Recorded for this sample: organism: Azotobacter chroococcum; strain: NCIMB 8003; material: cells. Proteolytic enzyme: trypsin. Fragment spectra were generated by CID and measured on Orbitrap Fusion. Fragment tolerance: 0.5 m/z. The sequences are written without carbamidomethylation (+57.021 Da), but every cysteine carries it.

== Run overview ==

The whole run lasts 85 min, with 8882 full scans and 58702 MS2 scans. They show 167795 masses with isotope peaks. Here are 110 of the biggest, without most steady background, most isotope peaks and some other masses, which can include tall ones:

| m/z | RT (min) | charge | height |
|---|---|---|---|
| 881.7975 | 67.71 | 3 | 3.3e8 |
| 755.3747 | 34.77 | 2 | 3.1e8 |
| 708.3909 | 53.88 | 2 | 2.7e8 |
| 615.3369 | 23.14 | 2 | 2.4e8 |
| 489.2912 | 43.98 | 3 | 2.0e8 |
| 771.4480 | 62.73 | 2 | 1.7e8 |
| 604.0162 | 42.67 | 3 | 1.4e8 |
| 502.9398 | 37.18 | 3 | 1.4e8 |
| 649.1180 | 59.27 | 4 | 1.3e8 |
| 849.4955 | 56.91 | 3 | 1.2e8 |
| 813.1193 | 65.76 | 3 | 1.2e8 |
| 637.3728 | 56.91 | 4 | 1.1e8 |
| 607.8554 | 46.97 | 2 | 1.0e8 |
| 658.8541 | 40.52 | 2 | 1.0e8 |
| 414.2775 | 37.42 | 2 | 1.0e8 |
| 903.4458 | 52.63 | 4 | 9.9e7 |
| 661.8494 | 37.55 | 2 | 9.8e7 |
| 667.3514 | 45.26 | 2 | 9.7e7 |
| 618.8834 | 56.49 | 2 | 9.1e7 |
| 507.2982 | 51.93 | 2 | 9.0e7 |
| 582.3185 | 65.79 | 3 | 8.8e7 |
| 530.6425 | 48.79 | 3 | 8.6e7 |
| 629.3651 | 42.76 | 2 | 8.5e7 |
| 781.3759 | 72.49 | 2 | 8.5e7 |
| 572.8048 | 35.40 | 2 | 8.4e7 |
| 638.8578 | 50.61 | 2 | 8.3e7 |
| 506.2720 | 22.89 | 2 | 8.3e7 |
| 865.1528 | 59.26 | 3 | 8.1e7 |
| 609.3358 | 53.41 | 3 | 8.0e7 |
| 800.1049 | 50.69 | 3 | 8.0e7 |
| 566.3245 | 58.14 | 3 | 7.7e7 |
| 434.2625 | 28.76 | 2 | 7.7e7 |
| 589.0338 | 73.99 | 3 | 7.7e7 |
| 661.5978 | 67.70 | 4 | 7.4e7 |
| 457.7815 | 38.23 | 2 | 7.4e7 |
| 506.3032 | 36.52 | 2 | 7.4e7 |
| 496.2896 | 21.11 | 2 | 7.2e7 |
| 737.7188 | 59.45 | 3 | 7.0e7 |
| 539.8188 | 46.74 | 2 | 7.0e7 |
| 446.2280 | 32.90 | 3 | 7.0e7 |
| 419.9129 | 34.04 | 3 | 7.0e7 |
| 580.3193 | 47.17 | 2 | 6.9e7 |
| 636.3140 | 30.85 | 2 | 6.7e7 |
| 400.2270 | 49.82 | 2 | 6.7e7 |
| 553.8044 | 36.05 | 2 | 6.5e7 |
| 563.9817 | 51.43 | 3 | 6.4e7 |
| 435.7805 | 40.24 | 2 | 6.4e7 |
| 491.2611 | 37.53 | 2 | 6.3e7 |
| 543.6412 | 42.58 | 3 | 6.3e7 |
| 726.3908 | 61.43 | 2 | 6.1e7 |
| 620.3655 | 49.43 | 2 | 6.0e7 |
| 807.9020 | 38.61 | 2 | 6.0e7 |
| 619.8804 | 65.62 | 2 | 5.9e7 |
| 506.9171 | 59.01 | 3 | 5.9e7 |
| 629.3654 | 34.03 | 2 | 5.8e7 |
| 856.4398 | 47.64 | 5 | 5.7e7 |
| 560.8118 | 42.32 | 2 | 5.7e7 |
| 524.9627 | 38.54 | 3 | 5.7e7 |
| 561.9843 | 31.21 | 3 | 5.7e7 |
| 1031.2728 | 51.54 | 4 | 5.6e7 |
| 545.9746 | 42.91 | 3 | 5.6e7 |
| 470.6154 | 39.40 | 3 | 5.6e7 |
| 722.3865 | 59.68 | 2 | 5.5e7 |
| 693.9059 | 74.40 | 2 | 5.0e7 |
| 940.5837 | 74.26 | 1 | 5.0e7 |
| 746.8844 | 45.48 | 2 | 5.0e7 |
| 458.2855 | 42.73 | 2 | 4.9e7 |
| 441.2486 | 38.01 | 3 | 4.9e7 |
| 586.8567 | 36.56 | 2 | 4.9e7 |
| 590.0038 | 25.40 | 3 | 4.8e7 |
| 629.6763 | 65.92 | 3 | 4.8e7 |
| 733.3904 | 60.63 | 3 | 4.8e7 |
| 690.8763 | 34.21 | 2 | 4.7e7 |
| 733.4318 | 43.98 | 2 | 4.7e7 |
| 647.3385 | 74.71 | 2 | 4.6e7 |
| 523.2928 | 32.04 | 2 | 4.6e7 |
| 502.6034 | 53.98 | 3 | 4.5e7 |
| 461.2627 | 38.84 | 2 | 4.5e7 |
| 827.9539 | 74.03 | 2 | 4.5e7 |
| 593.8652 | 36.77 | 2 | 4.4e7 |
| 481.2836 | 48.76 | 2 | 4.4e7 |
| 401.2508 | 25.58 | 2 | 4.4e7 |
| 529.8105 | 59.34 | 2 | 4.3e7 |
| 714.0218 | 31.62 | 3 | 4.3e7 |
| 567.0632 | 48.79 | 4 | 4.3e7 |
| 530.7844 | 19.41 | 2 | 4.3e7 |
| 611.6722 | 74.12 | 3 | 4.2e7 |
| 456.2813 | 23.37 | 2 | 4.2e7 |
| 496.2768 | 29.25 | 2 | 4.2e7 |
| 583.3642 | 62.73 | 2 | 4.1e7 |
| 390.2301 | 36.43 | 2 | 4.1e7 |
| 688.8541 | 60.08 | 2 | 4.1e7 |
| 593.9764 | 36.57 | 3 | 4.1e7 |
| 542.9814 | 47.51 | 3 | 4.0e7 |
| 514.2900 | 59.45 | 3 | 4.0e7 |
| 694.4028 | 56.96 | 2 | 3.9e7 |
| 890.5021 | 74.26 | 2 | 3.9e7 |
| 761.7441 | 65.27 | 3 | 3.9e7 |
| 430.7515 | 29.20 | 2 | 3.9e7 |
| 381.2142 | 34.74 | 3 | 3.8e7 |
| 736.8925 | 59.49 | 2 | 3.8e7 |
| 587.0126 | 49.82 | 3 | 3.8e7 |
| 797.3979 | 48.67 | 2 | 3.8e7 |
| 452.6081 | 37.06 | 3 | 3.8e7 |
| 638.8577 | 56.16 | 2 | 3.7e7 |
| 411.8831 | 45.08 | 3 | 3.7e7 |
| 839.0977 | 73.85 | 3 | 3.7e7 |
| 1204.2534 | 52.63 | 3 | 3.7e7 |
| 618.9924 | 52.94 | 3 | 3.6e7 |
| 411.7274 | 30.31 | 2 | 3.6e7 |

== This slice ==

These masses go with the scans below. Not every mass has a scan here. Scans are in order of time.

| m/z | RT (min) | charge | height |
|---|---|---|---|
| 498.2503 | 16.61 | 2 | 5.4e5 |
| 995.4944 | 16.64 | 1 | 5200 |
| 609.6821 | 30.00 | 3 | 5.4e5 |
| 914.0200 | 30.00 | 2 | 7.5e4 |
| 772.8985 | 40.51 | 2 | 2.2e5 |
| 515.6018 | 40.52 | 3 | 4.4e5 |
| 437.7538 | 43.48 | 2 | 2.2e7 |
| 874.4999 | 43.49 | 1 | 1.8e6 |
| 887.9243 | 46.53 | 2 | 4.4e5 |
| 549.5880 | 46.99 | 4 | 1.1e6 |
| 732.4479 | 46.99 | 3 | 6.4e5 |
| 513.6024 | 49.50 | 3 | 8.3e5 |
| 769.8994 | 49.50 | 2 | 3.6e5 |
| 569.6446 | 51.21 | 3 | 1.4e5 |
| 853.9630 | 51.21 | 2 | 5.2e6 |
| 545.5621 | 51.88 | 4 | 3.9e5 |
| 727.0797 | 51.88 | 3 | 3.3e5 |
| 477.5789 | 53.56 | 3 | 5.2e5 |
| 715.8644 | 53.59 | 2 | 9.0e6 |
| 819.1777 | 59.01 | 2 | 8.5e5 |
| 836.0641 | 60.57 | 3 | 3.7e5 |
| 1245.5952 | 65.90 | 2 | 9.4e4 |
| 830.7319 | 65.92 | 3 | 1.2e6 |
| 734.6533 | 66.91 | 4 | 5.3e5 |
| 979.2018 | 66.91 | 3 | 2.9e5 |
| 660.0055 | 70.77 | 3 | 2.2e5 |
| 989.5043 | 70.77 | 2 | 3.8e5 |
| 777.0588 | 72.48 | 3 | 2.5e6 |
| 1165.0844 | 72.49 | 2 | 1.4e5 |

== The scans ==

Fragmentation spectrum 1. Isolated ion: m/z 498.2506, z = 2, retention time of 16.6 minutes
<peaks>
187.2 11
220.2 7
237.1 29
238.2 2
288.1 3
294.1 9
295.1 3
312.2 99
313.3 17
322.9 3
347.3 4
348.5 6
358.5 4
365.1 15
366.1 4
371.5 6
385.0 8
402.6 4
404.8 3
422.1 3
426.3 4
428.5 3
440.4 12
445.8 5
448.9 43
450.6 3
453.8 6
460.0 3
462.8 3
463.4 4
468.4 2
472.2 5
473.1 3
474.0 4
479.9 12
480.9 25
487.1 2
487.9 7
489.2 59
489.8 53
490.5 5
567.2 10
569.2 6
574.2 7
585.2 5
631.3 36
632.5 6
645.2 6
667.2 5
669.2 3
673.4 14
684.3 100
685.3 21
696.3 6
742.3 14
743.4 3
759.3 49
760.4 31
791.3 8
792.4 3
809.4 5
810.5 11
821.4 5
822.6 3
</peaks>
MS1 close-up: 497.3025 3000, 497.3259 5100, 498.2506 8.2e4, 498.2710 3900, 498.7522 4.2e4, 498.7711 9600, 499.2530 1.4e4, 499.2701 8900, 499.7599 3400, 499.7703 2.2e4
Peak identities:
  312.2 y2
  574.2 y4
  631.3 y5
  759.3 y6
  448.9 y7++
  237.1 b2
  365.1 b3
  569.2 b5
  684.3 b6
  821.4 b7
  294.1 y2-H2O
  742.3 y6-NH3
  667.2 b6-NH3
  489.2 prec-H2O++
  366.1 b3 isotope
  685.3 b6 isotope
  743.4 y6-NH3 isotope
  760.4 y6 isotope
Peptide call: VHQGFDHR (almost certain, 99%)

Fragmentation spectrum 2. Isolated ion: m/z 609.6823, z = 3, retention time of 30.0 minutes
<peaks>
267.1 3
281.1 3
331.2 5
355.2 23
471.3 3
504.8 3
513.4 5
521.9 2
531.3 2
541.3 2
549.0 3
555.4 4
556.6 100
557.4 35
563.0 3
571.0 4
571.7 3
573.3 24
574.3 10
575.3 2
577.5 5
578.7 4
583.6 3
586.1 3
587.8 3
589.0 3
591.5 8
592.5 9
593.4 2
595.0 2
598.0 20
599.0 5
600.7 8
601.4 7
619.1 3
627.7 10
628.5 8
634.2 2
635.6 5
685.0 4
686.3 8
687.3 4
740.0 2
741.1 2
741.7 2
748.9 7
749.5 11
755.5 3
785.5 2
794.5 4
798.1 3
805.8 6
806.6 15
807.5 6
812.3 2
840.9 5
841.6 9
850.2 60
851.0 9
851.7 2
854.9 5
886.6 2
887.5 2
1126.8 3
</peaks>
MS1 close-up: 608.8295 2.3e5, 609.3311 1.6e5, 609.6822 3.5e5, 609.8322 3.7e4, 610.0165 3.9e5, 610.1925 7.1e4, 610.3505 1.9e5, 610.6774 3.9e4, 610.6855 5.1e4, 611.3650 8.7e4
Peak identities:
  573.3 y6
  686.3 y7
  785.5 y8
  886.6 y9
  586.1 y12++
  635.6 y13++
  685.0 y14++
  806.6 y16++
  850.2 y17++
  331.2 b3
  521.9 b10++
  627.7 b12++
  574.3 y6 isotope
  687.3 y7 isotope
Peptide call: KSDQVVRGATVLPNGTGK (almost certain, 99%)

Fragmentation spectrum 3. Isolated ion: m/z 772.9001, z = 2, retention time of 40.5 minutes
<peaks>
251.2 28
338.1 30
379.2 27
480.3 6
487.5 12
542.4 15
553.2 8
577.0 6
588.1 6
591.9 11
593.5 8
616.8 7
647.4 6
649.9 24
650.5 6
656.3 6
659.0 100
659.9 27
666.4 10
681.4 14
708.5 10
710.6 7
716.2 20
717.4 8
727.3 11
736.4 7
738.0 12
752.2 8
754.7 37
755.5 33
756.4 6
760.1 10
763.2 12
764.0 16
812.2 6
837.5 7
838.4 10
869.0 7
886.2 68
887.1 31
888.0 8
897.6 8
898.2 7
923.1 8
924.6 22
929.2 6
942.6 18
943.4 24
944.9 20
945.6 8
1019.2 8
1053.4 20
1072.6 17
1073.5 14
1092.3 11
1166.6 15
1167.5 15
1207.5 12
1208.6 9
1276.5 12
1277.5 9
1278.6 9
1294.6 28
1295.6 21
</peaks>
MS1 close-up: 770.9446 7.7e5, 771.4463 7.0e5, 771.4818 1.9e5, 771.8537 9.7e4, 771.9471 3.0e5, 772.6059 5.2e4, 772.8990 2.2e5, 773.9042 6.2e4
Peak identities:
  338.1 y2
  681.4 y5
  837.5 y7
  924.6 y8
  1053.4 y9
  1166.6 y10
  1294.6 y11
  251.2 b2
  379.2 b3
  708.5 b6
  1207.5 b11
  593.5 a5
  764.0 prec-H2O++
  1208.6 b11 isotope
  1295.6 y11 isotope
Peptide call: LHQLESGVEVDYR (almost certain, 99%)

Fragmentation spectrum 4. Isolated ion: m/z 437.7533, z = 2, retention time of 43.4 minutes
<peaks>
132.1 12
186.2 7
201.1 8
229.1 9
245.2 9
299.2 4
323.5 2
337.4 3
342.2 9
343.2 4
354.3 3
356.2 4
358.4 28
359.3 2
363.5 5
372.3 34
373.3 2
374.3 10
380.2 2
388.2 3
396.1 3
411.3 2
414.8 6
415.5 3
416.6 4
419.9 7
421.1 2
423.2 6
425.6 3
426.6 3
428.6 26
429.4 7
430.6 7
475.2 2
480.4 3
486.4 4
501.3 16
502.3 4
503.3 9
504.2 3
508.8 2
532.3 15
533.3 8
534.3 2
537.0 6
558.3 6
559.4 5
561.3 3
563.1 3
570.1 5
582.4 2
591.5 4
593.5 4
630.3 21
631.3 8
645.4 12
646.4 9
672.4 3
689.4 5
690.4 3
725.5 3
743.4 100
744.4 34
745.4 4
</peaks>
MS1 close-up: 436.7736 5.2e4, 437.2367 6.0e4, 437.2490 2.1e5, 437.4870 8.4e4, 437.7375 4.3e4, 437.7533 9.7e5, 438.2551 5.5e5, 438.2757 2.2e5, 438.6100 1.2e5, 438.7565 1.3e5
Peak identities:
  132.1 y1
  374.3 y3
  503.3 y4
  689.4 y6
  186.2 b2
  372.3 b4
  501.3 b5
  630.3 b6
  743.4 b7
  354.3 b4-H2O
  725.5 b7-H2O
  245.2 y2 or a3
  428.6 prec-H2O++
  373.3 b4 isotope
  502.3 b5 isotope
  504.2 y4 isotope
  631.3 b6 isotope
  744.4 b7 isotope
Peptide call: GKSVEEIL (almost certain, 99%)

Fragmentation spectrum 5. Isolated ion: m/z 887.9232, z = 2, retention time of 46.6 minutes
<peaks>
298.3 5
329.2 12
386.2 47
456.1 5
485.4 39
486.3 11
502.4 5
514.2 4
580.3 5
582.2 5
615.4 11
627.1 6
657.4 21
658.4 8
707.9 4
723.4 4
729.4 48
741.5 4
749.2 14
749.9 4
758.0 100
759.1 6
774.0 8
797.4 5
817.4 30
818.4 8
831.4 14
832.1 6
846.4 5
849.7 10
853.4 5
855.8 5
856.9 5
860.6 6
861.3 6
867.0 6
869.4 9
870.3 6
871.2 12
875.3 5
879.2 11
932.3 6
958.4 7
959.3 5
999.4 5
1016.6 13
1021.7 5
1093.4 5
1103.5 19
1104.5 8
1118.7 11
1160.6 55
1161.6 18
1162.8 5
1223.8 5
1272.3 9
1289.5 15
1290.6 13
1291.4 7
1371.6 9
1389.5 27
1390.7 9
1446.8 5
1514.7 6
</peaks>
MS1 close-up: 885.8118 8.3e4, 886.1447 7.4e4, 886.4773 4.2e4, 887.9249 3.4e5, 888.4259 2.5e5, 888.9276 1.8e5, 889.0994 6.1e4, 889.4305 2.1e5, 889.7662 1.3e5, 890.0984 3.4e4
Peak identities:
  329.2 y3
  386.2 y4
  485.4 y5
  657.4 y7
  817.4 y8
  1016.6 y10
  1103.5 y11
  1160.6 y12
  1289.5 y13
  729.4 y15++
  1514.7 y16
  758.0 y16++
  831.4 y17++
  615.4 b6
  958.4 b10
  1118.7 b11
  1290.6 b13
  1389.5 b14
  1446.8 b15
  741.5 b8-H2O
  869.4 b9-H2O
  1371.6 b14-H2O
  879.2 prec-H2O++
  658.4 y7 isotope
  818.4 y8 isotope
  870.3 b9-H2O isotope
  959.3 b10 isotope
  1104.5 y11 isotope
  1161.6 y12 isotope
  1291.4 b13 isotope
  1390.7 b14 isotope
Peptide call: LFGPAEGSQACGDVGPGR (almost certain, 99%)

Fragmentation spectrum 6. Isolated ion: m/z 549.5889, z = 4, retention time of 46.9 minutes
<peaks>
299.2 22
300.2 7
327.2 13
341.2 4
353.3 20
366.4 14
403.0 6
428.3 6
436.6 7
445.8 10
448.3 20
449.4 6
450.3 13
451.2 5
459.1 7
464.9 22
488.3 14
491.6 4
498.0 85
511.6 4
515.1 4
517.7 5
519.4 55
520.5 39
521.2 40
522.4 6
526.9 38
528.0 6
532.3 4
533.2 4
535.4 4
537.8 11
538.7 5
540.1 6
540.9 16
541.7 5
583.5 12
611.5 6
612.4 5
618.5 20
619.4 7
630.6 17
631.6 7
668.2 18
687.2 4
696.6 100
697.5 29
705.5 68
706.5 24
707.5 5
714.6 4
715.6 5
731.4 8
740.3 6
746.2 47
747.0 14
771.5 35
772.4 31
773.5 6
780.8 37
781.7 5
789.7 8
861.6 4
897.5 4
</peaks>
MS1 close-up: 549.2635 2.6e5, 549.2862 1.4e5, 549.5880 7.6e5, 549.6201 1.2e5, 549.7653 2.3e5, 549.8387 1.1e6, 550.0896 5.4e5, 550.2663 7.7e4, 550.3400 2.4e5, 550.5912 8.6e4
Peak identities:
  448.3 y4
  519.4 y5
  618.5 y6
  705.5 y7
  353.3 y7++
  861.6 y9
  611.5 b11++
  668.2 b12++
  445.8 b12+++
  696.6 b13++
  464.9 b13+++
  746.2 b14++
  498.0 b14+++
  789.7 b15++
  526.9 b15+++
  583.5 b17+++
  619.4 y6 isotope
  706.5 y7 isotope
Peptide call: KKPLETVKPAD(me)LGVSVASTLK (about even, 55%); KKPLETVK(me)PADLGVSVASTLK (less likely, 15%); KKPLE(me)TVKPADLGVSVASTLK (less likely, 10%)

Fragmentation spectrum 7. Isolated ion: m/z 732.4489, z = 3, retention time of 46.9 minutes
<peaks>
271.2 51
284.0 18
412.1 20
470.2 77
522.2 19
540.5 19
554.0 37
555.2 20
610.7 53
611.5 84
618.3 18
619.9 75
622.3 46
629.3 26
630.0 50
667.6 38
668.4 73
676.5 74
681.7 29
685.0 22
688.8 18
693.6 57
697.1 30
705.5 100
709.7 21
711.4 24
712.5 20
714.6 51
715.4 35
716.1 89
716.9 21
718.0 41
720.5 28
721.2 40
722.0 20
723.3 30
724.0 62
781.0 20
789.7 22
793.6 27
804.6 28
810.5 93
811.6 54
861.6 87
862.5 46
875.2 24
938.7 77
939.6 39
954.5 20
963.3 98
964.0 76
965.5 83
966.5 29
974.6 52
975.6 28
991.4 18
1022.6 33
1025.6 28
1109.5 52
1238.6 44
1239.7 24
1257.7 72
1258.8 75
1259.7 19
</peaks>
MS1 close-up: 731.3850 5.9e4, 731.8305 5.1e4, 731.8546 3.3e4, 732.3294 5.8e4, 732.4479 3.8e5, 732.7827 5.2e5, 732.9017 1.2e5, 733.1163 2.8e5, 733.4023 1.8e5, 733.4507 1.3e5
Peak identities:
  618.3 y6
  705.5 y7
  804.6 y8
  861.6 y9
  974.6 y10
  1257.7 y13
  629.3 y13++
  693.6 y14++
  963.3 y19++
  271.2 b2
  711.4 b6
  810.5 b7
  938.7 b8
  554.0 b10++
  611.5 b11++
  789.7 b15++
  793.6 y16++ or b7-NH3
  811.6 b7 isotope
  862.5 y9 isotope
  939.6 b8 isotope
  975.6 y10 isotope
Peptide call: K(me)KPLETVKPADLGVSVASTLK (less likely, 30%); KK(me)PLETVKPADLGVSVASTLK (less likely, 30%); KKPLE(me)TVKPADLGVSVASTLK (less likely, 25%)

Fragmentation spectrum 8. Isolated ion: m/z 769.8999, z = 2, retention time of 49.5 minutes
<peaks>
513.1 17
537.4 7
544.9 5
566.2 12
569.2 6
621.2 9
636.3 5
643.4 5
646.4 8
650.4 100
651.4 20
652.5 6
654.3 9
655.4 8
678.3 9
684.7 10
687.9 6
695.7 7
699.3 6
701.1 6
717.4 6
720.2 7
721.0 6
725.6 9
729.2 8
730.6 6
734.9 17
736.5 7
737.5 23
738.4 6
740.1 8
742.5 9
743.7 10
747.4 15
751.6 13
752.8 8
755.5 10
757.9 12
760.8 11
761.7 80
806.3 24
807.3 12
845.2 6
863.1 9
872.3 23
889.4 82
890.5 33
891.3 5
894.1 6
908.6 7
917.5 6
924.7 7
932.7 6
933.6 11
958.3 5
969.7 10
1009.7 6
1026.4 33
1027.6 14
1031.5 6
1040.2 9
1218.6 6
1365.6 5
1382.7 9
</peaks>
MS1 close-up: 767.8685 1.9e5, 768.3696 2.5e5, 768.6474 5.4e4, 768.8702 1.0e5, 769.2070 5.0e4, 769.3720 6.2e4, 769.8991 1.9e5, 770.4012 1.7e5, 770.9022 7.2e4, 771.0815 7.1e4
Peak identities:
  537.4 y4
  650.4 y5
  1026.4 y9
  1382.7 y12
  513.1 b4
  717.4 b6
  889.4 b8
  747.4 y6-H2O
  1365.6 y12-NH3
  643.4 b5-NH3
  699.3 b6-H2O
  872.3 b8-NH3
  760.8 prec-H2O++
  761.7 prec-NH3++
  651.4 y5 isotope
  890.5 b8 isotope
  1027.6 y9 isotope
Peptide call: RLNEFGGDISQFR (almost certain, 99%)

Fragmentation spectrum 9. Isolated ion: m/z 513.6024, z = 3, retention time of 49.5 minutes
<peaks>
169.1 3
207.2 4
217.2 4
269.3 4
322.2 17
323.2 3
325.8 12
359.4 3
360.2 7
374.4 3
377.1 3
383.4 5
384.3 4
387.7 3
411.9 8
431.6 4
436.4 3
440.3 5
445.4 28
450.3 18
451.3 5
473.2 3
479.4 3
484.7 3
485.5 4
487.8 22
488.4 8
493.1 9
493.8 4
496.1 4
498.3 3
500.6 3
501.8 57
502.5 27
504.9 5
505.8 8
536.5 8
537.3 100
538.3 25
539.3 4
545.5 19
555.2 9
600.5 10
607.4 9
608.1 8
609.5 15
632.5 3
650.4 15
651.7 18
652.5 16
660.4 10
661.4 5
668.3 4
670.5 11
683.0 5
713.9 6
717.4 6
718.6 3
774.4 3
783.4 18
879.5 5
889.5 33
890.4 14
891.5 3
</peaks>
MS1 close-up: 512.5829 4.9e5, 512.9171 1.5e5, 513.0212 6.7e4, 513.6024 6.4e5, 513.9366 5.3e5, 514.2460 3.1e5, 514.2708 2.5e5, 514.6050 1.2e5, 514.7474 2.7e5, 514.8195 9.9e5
The same neutral mass as scan 8, at another charge and at about the same time. The peaks in common include that scan's b6, b8, y4 and y5.
Peak identities:
  322.2 y2
  450.3 y3
  537.3 y4
  650.4 y5
  325.8 y5++
  383.4 y6++
  411.9 y7++
  879.5 y8
  440.3 y8++
  660.4 b5
  717.4 b6
  359.4 b6++
  774.4 b7
  387.7 b7++
  889.5 b8
  445.4 b8++
  501.8 b9++
  545.5 b10++
  609.5 b11++
  536.5 b10-H2O++
  600.5 b11-H2O++
  451.3 y3 isotope
  538.3 y4 isotope
  661.4 b5 isotope
  890.4 b8 isotope
Peptide call: RLNEFGGDISQFR (almost certain, 99%)

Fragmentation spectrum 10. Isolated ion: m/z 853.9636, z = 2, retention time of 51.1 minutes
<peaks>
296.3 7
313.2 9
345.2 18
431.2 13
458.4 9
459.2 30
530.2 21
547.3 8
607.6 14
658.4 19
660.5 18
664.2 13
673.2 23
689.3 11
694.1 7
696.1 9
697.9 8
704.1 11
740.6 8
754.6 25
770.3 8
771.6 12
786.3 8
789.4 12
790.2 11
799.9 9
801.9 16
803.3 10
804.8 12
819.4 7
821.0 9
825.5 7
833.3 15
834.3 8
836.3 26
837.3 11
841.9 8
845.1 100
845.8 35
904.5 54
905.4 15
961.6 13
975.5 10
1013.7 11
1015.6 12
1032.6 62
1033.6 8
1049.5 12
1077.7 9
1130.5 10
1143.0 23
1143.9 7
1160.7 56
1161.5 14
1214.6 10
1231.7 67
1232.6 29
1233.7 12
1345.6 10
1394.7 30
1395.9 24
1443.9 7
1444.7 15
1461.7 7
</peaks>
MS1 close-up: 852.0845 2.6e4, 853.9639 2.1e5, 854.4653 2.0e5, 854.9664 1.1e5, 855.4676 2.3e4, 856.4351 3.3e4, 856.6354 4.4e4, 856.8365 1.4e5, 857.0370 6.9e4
Peak identities:
  345.2 y3
  458.4 y4
  660.5 y6
  789.4 y7
  904.5 y8
  1032.6 y9
  1160.7 y10
  1231.7 y11
  1394.7 y12
  697.9 y12++
  754.6 y13++
  313.2 b3
  547.3 b5
  803.3 b7
  1461.7 b13
  1214.6 y11-NH3
  296.3 b3-NH3
  459.2 b4-NH3
  530.2 b5-NH3
  658.4 b6-NH3
  786.3 b7-NH3
  1130.5 b10-H2O
  1345.6 b12-NH3
  1444.7 b13-NH3
  845.1 prec-H2O++
  845.8 prec-NH3++
  905.4 y8 isotope
  1033.6 y9 isotope
  1161.5 y10 isotope
  1232.6 y11 isotope
  1395.9 y12 isotope
Peptide call: QALYAQQDETTLVVK (almost certain, 99%)

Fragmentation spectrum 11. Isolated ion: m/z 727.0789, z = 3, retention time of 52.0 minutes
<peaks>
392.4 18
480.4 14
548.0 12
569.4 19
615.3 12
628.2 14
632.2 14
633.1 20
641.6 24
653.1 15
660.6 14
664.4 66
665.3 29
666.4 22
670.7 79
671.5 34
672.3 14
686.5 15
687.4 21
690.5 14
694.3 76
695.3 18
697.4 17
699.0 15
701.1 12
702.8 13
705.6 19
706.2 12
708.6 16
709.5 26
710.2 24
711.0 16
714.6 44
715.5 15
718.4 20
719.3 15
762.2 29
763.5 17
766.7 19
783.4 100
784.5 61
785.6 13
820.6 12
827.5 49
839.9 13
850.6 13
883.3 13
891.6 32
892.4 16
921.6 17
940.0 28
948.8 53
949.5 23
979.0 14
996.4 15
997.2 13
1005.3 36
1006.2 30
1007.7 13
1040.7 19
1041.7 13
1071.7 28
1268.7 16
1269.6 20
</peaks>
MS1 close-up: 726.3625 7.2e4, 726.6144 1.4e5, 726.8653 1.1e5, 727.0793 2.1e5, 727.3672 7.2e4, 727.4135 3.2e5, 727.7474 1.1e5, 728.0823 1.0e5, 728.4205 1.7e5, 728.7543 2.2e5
Peak identities:
  615.3 y6
  686.5 y7
  783.4 y8
  392.4 y8++
  641.6 y12++
  706.2 y13++
  891.6 y16++
  948.8 y17++
  1005.3 y18++
  670.7 y18+++
  694.3 y19+++
  1268.7 b11
  699.0 b12++
  1040.7 y19++ or y10
  784.5 y8 isotope
Peptide call: VALNEELEKIEKPAGISNPK (almost certain, 99%)

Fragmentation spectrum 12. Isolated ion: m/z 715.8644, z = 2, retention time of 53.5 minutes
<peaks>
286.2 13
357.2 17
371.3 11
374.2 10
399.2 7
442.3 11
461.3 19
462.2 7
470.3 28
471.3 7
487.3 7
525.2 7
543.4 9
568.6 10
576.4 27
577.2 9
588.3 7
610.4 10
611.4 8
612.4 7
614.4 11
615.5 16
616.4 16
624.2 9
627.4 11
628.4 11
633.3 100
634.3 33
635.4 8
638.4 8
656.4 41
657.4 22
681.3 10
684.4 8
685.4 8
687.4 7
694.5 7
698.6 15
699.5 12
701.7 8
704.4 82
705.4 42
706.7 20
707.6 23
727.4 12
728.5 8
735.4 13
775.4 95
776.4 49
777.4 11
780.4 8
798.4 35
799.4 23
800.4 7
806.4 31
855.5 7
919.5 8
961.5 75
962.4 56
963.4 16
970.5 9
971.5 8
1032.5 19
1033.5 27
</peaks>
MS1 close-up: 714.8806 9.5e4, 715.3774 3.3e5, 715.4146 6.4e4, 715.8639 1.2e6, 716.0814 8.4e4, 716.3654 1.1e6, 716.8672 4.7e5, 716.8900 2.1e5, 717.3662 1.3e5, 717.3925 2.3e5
Peak identities:
  374.2 y3
  461.3 y4
  576.4 y5
  633.3 y6
  704.4 y7
  775.4 y8
  961.5 y9
  1032.5 y10
  286.2 b3
  399.2 b4
  470.3 b5
  656.4 b6
  727.4 b7
  798.4 b8
  855.5 b9
  970.5 b10
  357.2 y3-NH3
  687.4 y7-NH3
  638.4 b6-H2O
  780.4 b8-H2O
  371.3 a4
  442.3 a5
  462.2 y4 isotope
  471.3 b5 isotope
  577.2 y5 isotope
  634.3 y6 isotope
  657.4 b6 isotope
  705.4 y7 isotope
  776.4 y8 isotope
  799.4 b8 isotope
  962.4 y9 isotope
Peptide call: IGDLAWAAGDSQAR (almost certain, 99%)

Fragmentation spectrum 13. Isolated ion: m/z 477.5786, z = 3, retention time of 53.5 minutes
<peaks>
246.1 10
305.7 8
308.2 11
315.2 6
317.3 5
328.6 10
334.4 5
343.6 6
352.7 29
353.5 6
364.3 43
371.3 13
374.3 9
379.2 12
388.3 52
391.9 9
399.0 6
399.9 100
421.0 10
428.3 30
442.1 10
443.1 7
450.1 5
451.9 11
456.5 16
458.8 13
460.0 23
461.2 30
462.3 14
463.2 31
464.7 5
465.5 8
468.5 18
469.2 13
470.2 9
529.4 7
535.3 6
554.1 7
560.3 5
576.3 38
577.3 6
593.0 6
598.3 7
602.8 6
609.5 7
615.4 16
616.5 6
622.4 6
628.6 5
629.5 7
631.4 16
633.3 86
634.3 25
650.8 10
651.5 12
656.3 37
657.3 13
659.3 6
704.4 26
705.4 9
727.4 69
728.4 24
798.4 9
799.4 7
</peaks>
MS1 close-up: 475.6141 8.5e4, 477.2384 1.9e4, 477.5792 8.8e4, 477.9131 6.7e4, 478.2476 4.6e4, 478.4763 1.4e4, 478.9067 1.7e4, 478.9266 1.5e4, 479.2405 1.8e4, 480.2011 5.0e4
Same neutral mass as scan 12, in a different charge state and at about the same time. Recurring here: scan 12's b6, b7, b8, y3, y4, y5, y6 and y7.
Peak identities:
  246.1 y2
  374.3 y3
  461.2 y4
  576.3 y5
  633.3 y6
  704.4 y7
  352.7 y7++
  388.3 y8++
  659.3 y13++
  656.3 b6
  727.4 b7
  364.3 b7++
  798.4 b8
  399.9 b8++
  428.3 b9++
  529.4 b11++
  371.3 a4
  577.3 y5 isotope
  634.3 y6 isotope
  657.3 b6 isotope
  705.4 y7 isotope
  728.4 b7 isotope
Peptide call: IGDLAWAAGDSQAR (almost certain, 99%)

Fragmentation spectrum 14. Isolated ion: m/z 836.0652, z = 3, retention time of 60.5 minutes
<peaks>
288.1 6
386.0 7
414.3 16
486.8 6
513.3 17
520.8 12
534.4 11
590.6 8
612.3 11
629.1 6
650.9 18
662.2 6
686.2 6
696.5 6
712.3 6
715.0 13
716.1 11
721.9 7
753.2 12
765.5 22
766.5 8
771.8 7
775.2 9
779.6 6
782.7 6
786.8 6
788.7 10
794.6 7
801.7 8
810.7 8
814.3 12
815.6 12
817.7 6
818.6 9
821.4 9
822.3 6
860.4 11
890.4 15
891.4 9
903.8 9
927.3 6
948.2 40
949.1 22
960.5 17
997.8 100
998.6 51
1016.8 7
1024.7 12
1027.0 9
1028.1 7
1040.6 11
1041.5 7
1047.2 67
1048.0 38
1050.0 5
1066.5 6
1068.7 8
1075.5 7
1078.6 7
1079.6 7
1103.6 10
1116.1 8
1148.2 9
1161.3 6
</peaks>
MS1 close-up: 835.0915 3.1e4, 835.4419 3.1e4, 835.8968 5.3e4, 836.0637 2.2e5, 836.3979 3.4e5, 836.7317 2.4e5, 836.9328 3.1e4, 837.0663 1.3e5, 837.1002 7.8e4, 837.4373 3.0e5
Peak identities:
  288.1 y2
  1040.6 y8
  520.8 y8++
  650.9 y10++
  715.0 y11++
  765.5 y12++
  890.4 y14++
  948.2 y15++
  997.8 y16++
  1047.2 y17++
  1103.6 y18++
  414.3 b5
  513.3 b6
  612.3 b7
  1078.6 b11
  1041.5 y8 isotope
Peptide call: DAGGLVVDSYTKPYPYM(ox)DDDIR (almost certain, 99%)

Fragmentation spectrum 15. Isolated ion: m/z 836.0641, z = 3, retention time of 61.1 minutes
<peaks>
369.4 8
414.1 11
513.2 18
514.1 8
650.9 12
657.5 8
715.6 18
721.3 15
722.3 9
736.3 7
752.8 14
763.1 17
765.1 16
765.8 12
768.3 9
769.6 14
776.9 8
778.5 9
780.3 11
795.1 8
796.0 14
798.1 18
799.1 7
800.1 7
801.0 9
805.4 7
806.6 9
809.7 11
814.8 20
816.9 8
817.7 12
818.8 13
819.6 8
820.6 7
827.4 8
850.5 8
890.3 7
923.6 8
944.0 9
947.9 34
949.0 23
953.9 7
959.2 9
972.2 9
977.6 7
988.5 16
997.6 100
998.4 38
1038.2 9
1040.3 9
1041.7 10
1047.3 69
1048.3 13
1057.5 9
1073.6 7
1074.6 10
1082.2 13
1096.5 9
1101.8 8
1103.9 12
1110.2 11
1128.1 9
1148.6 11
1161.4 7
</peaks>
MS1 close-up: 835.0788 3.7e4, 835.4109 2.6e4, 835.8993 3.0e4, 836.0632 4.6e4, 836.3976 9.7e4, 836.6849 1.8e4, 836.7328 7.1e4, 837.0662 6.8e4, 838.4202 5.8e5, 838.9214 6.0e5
The same precursor as scan 14. Shared peaks include that scan's b6, y8, y10++, y14++, y15++, y16++, y17++ and y18++.
Peak identities:
  780.3 y6
  1040.3 y8
  650.9 y10++
  890.3 y14++
  947.9 y15++
  997.6 y16++
  1047.3 y17++
  1103.9 y18++
  736.3 y18+++
  414.1 b5
  513.2 b6
  977.6 b10
  1110.2 b20++
  514.1 b6 isotope
Peptide call: DAGGLVVDSYTKPYPYM(ox)DDDIR (almost certain, 99%)

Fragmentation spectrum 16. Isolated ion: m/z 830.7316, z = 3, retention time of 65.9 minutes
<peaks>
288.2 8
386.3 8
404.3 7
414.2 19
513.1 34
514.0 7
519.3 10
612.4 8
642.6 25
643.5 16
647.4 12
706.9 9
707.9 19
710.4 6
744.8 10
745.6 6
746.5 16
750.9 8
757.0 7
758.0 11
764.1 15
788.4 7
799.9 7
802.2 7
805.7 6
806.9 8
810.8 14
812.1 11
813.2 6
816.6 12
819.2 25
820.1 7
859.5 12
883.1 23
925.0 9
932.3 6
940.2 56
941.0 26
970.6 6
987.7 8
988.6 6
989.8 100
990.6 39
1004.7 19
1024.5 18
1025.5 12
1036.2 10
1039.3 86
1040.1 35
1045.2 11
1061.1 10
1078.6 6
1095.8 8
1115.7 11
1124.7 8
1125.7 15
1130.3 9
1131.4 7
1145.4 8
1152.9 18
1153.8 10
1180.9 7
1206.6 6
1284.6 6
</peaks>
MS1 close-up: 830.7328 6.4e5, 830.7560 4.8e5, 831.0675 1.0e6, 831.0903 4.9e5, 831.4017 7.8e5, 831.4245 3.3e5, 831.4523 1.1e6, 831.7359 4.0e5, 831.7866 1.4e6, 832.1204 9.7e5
Compared with scan 15, this peptide measures about 16.00 Da lighter. Shared peaks include scan 15's b5 and b6. Shifted by that mass, divided by the ion's charge: scan 15's y6 to 764.1, y8 to 1024.5, y15++ to 940.2, y16++ to 989.8, y17++ to 1039.3.
Peak identities:
  288.2 y2
  764.1 y6
  1024.5 y8
  1284.6 y10
  706.9 y11++
  940.2 y15++
  989.8 y16++
  1039.3 y17++
  1095.8 y18++
  1152.9 y20++
  414.2 b5
  513.1 b6
  612.4 b7
  1078.6 b11
  1206.6 b12
  514.0 b6 isotope
  1025.5 y8 isotope
Peptide call: DAGGLVVDSYTKPYPYMDDDIR (almost certain, 99%)

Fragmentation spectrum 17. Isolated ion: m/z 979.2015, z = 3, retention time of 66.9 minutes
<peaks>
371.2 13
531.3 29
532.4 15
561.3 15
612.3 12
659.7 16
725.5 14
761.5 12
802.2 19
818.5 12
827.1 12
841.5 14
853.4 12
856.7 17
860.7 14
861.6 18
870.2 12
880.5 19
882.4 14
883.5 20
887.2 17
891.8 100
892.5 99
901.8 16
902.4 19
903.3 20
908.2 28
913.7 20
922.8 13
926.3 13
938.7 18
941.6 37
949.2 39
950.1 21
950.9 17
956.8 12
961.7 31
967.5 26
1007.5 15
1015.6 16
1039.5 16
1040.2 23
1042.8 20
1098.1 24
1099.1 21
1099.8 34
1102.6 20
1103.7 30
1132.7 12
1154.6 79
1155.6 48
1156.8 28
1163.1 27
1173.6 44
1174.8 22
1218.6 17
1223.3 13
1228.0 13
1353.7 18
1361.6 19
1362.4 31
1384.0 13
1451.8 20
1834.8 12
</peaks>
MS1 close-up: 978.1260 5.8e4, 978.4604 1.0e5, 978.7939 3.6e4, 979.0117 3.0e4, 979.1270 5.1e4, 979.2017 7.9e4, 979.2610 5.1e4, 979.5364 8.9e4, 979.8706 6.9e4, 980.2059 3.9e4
Peak identities:
  531.3 y5
  902.4 y8
  1015.6 y9
  1102.6 y10
  1173.6 y11
  891.8 y16++
  949.2 y17++
  1163.1 y21++
  941.6 y26+++
  371.2 b4
  612.3 b6
  853.4 b8
  1039.5 b10
  1154.6 b11
  1155.6 b11 isotope
  1174.8 y11 isotope
Peptide call: ISLGIKQLADDPFSNYASLNEKGSIVR (almost certain, 99%)

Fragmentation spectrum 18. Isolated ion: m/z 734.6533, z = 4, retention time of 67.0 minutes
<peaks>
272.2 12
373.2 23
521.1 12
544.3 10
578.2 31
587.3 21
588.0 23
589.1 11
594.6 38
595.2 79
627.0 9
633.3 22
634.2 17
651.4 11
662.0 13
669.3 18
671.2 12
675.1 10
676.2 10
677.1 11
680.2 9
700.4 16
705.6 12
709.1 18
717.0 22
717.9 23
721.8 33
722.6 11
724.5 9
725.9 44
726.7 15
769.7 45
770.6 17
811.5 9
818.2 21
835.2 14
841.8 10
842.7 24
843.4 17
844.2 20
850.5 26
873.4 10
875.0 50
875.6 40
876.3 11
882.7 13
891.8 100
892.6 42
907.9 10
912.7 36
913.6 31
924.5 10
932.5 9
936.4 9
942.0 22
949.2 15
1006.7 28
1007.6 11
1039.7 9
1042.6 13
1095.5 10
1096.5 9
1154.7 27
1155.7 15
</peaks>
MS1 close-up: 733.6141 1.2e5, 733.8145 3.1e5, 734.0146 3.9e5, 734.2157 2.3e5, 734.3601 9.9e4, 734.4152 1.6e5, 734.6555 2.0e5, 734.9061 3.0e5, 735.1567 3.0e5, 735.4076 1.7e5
The same neutral mass as scan 17, in a different charge state and at about the same time. Shared peaks include scan 17's b10, b11, y16++ and y17++.
Peak identities:
  725.9 y13++
  769.7 y14++
  891.8 y16++
  949.2 y17++
  633.3 y17+++
  1006.7 y18++
  875.0 y24+++
  912.7 y25+++
  924.5 b9
  1039.7 b10
  1154.7 b11
  578.2 b11++
  700.4 b13++
  1155.7 b11 isotope
Peptide call: ISLGIKQLADDPFSNYASLNEKGSIVR (highly likely, 90%)

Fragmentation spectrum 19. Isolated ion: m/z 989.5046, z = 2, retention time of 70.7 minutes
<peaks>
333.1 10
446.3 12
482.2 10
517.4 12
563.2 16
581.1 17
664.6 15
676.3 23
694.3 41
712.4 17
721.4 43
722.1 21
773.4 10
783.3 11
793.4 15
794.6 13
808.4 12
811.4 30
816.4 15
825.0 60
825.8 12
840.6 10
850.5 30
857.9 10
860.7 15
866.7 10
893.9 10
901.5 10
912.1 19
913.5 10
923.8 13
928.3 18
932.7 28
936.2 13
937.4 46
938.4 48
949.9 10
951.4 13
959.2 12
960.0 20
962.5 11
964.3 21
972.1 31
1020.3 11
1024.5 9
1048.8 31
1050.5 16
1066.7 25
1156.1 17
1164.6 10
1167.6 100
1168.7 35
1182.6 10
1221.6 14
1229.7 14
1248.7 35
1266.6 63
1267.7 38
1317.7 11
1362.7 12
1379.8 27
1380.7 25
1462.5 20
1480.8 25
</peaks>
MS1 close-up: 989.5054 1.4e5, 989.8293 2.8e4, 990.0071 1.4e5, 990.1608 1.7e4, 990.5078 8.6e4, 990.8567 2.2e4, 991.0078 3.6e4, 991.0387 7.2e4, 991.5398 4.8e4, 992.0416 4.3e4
Peak identities:
  333.1 y3
  446.3 y4
  517.4 y5
  721.4 y7
  850.5 y8
  937.4 y9
  1066.7 y10
  1167.6 y11
  1266.6 y12
  1379.8 y13
  1480.8 y14
  825.0 y16++
  860.7 y17++
  712.4 b7
  811.4 b8
  1362.7 y13-NH3
  694.3 b7-H2O
  793.4 b8-H2O
  1229.7 a12
  1168.7 y11 isotope
  1267.7 y12 isotope
  1380.7 y13 isotope
Peptide call: EEAPATLVTESEGFALASR (almost certain, 99%)

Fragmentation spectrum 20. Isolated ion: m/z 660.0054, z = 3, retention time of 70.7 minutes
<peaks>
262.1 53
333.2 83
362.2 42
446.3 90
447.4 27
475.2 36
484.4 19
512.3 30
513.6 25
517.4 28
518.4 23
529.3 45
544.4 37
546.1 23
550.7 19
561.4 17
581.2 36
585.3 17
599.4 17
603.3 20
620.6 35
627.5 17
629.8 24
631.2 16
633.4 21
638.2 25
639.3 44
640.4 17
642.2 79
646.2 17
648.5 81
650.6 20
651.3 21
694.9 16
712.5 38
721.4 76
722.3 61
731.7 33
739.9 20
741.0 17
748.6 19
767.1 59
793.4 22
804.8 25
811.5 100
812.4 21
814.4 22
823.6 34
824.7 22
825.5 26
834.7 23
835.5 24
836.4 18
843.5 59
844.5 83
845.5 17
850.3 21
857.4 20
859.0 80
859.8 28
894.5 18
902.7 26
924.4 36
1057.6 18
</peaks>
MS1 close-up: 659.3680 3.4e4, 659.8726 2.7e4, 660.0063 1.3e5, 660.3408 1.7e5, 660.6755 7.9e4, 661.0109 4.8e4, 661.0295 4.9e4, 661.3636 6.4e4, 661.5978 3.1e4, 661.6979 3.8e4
Same neutral mass as scan 19, at another charge and at about the same time. Shared peaks include scan 19's b7, b8, y3, y4, y5 and y7.
Peak identities:
  262.1 y2
  333.2 y3
  446.3 y4
  517.4 y5
  721.4 y7
  599.4 b6
  712.5 b7
  811.5 b8
  731.7 b14++
  767.1 b15++
  823.6 b16++
  859.0 b17++
  902.7 b18++
  894.5 b9-H2O
  512.3 b10-H2O++
  620.6 b12-H2O++
  814.4 b16-H2O++
  447.4 y4 isotope
  812.4 b8 isotope
Peptide call: EEAPATLVTESEGFALASR (almost certain, 99%)

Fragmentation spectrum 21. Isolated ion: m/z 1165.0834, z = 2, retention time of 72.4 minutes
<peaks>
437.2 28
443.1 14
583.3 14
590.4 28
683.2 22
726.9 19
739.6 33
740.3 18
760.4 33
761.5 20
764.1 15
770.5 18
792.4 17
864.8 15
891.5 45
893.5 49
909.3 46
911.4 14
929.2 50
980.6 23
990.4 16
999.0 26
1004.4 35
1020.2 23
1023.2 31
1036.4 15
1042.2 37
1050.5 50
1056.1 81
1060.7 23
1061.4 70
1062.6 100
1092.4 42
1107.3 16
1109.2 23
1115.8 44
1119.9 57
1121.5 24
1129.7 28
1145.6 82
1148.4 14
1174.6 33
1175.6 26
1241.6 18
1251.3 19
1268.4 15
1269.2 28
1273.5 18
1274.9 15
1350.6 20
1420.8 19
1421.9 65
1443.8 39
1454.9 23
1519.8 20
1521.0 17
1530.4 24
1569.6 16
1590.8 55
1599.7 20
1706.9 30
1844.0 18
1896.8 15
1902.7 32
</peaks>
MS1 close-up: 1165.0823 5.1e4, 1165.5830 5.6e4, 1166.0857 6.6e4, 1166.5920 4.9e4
Peak identities:
  760.4 y7
  1004.4 y9
  1061.4 y10
  1174.6 y11
  1273.5 y12
  1420.8 y13
  1519.8 y14
  1590.8 y15
  909.3 b8
  1056.1 b9
  1268.4 b11
  1569.6 b14
  792.4 b7-H2O
  761.5 y7 isotope
  1175.6 y11 isotope
Peptide call: EIEDHDAVFVLGEDLTQTAAR (highly likely, 95%)

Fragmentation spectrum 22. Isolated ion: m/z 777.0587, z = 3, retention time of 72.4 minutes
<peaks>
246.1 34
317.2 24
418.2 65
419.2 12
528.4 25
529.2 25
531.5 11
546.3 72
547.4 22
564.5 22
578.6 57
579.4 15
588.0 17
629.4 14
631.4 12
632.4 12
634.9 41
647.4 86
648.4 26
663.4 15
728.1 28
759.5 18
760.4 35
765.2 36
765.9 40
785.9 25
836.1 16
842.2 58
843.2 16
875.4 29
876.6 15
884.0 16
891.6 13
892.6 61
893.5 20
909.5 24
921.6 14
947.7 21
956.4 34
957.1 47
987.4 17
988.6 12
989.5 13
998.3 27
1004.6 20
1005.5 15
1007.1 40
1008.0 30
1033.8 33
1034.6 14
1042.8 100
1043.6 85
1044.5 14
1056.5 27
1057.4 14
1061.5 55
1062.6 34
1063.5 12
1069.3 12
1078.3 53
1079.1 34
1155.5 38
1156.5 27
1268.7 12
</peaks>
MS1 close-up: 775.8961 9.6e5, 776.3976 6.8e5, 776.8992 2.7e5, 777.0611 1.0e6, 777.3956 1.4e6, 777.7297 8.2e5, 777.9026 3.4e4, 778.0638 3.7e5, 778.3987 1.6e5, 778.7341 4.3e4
Same neutral mass as scan 21, at another charge and at about the same time. Shared peaks include scan 21's b8, b9, b11, y7, y9 and y10.
Peak identities:
  246.1 y2
  317.2 y3
  418.2 y4
  546.3 y5
  647.4 y6
  760.4 y7
  875.4 y8
  1004.6 y9
  1061.5 y10
  531.5 y10++
  588.0 y11++
  909.5 b8
  1056.5 b9
  1155.5 b10
  578.6 b10++
  1268.7 b11
  634.9 b11++
  663.4 b12++
  728.1 b13++
  785.9 b14++
  842.2 b15++
  892.6 b16++
  956.4 b17++
  1007.1 b18++
  1042.8 b19++
  1078.3 b20++
  629.4 y6-H2O
  947.7 b17-H2O++
  529.2 b9++ or y5-NH3
  419.2 y4 isotope
  547.4 y5 isotope
  648.4 y6 isotope
  876.6 y8 isotope
  1005.5 y9 isotope
  1057.4 b9 isotope
  1062.6 y10 isotope
  1156.5 b10 isotope
Peptide call: EIEDHDAVFVLGEDLTQTAAR (more likely than not, 65%); DIEDHDAIFVLGEDLTQTAAR (less likely, 30%)

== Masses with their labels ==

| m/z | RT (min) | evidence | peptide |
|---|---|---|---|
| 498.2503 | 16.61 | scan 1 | VHQGFDHR |
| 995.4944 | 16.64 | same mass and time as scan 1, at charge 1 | VHQGFDHR |
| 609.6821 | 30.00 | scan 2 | KSDQVVRGATVLPNGTGK |
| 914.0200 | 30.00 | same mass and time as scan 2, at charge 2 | KSDQVVRGATVLPNGTGK |
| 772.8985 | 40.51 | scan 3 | LHQLESGVEVDYR |
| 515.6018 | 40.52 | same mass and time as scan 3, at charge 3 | LHQLESGVEVDYR |
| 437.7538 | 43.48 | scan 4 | GKSVEEIL |
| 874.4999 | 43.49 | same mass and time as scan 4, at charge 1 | GKSVEEIL |
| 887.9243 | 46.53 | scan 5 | LFGPAEGSQACGDVGPGR |
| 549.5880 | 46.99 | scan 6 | KKPLETVKPAD(me)LGVSVASTLK (site uncertain) |
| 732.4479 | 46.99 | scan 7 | K(me)KPLETVKPADLGVSVASTLK (site uncertain) |
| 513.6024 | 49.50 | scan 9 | RLNEFGGDISQFR |
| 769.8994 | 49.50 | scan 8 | RLNEFGGDISQFR |
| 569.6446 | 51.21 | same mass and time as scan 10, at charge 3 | QALYAQQDETTLVVK |
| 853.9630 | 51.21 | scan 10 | QALYAQQDETTLVVK |
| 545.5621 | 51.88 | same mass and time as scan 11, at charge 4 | VALNEELEKIEKPAGISNPK |
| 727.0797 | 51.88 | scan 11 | VALNEELEKIEKPAGISNPK |
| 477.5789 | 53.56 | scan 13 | IGDLAWAAGDSQAR |
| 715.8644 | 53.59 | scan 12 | IGDLAWAAGDSQAR |
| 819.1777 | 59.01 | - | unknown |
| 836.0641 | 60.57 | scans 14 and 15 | DAGGLVVDSYTKPYPYM(ox)DDDIR |
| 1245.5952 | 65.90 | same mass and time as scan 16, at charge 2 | DAGGLVVDSYTKPYPYMDDDIR |
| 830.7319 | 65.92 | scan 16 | DAGGLVVDSYTKPYPYMDDDIR |
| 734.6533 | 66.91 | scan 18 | ISLGIKQLADDPFSNYASLNEKGSIVR |
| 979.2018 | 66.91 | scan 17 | ISLGIKQLADDPFSNYASLNEKGSIVR |
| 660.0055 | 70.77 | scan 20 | EEAPATLVTESEGFALASR |
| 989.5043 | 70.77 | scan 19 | EEAPATLVTESEGFALASR |
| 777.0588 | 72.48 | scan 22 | EIEDHDAVFVLGEDLTQTAAR (uncertain) |
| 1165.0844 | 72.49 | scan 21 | EIEDHDAVFVLGEDLTQTAAR |